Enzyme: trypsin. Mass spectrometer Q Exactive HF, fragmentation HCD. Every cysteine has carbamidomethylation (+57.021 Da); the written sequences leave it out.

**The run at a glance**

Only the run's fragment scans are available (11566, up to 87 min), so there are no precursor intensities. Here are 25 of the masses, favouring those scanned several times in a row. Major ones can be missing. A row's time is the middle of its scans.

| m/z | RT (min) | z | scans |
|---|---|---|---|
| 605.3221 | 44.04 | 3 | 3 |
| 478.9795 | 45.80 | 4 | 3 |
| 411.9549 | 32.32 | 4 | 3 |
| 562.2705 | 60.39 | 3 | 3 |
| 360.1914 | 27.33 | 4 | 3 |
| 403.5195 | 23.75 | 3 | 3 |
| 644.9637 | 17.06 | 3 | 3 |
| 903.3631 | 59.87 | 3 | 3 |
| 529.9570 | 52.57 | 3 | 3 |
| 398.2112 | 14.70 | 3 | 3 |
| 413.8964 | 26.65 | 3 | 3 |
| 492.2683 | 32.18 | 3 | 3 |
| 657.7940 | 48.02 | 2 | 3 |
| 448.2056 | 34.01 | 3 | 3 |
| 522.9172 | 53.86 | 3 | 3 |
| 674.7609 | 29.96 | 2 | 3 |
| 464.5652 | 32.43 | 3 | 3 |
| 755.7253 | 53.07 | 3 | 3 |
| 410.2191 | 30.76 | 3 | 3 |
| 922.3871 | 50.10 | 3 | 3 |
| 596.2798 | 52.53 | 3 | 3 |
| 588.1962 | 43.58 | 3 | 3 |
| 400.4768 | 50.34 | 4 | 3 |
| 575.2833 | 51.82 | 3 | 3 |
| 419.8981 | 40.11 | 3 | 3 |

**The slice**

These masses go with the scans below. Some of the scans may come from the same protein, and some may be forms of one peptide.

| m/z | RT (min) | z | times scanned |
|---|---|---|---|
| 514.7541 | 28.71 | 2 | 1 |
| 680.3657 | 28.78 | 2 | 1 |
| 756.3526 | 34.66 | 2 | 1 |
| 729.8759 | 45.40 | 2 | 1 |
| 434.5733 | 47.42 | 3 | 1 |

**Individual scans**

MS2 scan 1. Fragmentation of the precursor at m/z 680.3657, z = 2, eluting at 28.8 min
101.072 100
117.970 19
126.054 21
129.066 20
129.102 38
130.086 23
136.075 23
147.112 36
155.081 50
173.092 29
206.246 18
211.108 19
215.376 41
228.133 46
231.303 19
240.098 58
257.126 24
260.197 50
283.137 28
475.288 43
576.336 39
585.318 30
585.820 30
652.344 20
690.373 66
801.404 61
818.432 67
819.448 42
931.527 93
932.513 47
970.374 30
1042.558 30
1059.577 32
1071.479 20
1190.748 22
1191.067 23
Assignments:
101.072	immonium Q
931.527	y8
818.432	y7
690.373	y6
801.404	y7-NH3
155.081	b2-H2O
260.197	y2
475.288	y4
576.336	y5
129.102	y1-H2O
147.112	y1
1059.577	y9
585.820	y10-H2O^2+ 13C
1042.558	y9-NH3
585.318	y10-H2O^2+
173.092	b2
283.137	b3-H2O
257.126	QQ internal
130.086	y1-NH3
652.344	b6-H2O
Sequence: ATQQLQNTSQLK
Assignment confidence: 99%

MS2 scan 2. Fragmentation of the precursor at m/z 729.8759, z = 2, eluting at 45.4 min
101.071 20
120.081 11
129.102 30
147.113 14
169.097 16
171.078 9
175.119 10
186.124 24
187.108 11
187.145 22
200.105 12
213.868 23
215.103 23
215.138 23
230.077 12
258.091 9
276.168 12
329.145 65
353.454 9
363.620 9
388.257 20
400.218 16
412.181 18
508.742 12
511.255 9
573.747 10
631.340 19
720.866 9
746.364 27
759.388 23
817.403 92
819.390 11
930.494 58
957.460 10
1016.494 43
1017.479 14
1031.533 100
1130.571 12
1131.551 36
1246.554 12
Assignments:
1031.533	y10
817.403	y8
329.145	b3
930.494	y9
129.102	y1-H2O
746.364	y7
215.138	TI internal
215.103	b2
187.145	TI-CO internal
388.257	y4
631.340	y6
147.113	y1
230.077	DN internal
187.108	a2
720.866	parent-H2O^2+
511.255	b5-H2O
Sequence: VDNVTIADNEGALK
Assignment confidence: 99%

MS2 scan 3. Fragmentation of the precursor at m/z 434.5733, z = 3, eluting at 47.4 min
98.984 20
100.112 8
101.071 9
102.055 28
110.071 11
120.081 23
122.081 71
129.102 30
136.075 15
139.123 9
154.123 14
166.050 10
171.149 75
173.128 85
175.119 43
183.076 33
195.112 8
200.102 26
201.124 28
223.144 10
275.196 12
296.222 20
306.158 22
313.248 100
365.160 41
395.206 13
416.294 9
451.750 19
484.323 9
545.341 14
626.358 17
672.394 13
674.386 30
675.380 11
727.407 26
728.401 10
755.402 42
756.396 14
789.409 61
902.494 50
Assignments:
789.409	y6
902.494	y7
175.119	y1
183.076	b2-NH3
674.386	y5
102.055	immonium E
200.102	b2
451.750	y7^2+
545.341	y4
395.206	y6^2+
101.071	immonium Q
416.294	y3
Sequence: AQSIIDEELKR
Assignment confidence: 99%

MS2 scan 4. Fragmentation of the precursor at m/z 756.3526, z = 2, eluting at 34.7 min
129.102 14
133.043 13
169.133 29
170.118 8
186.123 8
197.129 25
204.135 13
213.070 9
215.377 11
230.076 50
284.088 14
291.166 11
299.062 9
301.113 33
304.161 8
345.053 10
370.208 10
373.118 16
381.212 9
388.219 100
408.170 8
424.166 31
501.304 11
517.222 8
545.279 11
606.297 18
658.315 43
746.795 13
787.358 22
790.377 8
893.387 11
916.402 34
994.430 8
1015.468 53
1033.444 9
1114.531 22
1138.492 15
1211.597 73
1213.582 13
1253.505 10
Assignments:
1211.597	y10
1015.468	y8
230.076	b2
658.315	y5
916.402	y7
301.113	b3
169.133	PV-CO internal
197.129	PV internal
787.358	y6
1114.531	y9
606.297	y10^2+
284.088	b3-NH3
304.161	y2
Sequence: NDAPVVEEPQEER
Assignment confidence: 99%

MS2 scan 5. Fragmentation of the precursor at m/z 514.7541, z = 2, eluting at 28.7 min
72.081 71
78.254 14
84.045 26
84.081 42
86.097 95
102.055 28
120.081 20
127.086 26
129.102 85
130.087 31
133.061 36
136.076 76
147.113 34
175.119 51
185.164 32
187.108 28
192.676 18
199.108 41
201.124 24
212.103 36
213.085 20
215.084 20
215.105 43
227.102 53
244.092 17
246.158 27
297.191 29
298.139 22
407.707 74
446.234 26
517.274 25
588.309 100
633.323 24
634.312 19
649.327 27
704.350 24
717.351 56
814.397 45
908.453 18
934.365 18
Assignments:
588.309	y6
407.707	y8^2+
72.081	immonium V
717.351	y7
175.119	y1
814.397	y8
215.105	b2
187.108	a2
102.055	immonium E
246.158	y2
446.234	y4
84.045	immonium E-H2O
517.274	y5
298.139	PEA internal
Sequence: VDPEAAAEAR
Assignment confidence: 99%

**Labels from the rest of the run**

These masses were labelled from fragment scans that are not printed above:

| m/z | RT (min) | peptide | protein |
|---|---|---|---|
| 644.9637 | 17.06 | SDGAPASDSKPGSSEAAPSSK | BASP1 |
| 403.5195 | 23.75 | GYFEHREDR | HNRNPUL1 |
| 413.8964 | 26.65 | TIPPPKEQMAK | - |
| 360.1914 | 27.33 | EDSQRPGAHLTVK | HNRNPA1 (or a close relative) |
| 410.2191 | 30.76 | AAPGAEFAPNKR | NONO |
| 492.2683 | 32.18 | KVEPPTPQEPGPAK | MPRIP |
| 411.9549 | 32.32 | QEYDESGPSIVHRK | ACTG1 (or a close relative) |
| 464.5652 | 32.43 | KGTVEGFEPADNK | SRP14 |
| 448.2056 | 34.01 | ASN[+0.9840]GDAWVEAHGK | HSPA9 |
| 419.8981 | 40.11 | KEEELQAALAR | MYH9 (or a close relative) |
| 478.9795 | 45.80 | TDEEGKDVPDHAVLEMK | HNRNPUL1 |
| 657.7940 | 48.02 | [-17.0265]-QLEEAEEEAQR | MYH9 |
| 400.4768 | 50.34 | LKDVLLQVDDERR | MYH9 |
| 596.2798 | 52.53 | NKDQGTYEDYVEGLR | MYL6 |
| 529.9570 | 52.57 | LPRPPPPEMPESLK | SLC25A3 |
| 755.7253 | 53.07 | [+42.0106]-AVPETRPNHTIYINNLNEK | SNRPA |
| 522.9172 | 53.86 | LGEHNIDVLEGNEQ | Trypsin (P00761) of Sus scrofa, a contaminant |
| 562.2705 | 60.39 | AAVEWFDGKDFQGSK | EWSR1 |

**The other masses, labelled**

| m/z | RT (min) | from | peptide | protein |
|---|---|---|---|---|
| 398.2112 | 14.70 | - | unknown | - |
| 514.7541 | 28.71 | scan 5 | VDPEAAAEAR | - |
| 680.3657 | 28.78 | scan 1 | ATQQLQNTSQLK | - |
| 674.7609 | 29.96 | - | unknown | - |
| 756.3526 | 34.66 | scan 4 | NDAPVVEEPQEER | - |
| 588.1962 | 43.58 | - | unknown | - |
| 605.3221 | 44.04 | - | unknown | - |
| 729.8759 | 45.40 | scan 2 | VDNVTIADNEGALK | - |
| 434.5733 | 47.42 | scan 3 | AQSIIDEELKR | - |
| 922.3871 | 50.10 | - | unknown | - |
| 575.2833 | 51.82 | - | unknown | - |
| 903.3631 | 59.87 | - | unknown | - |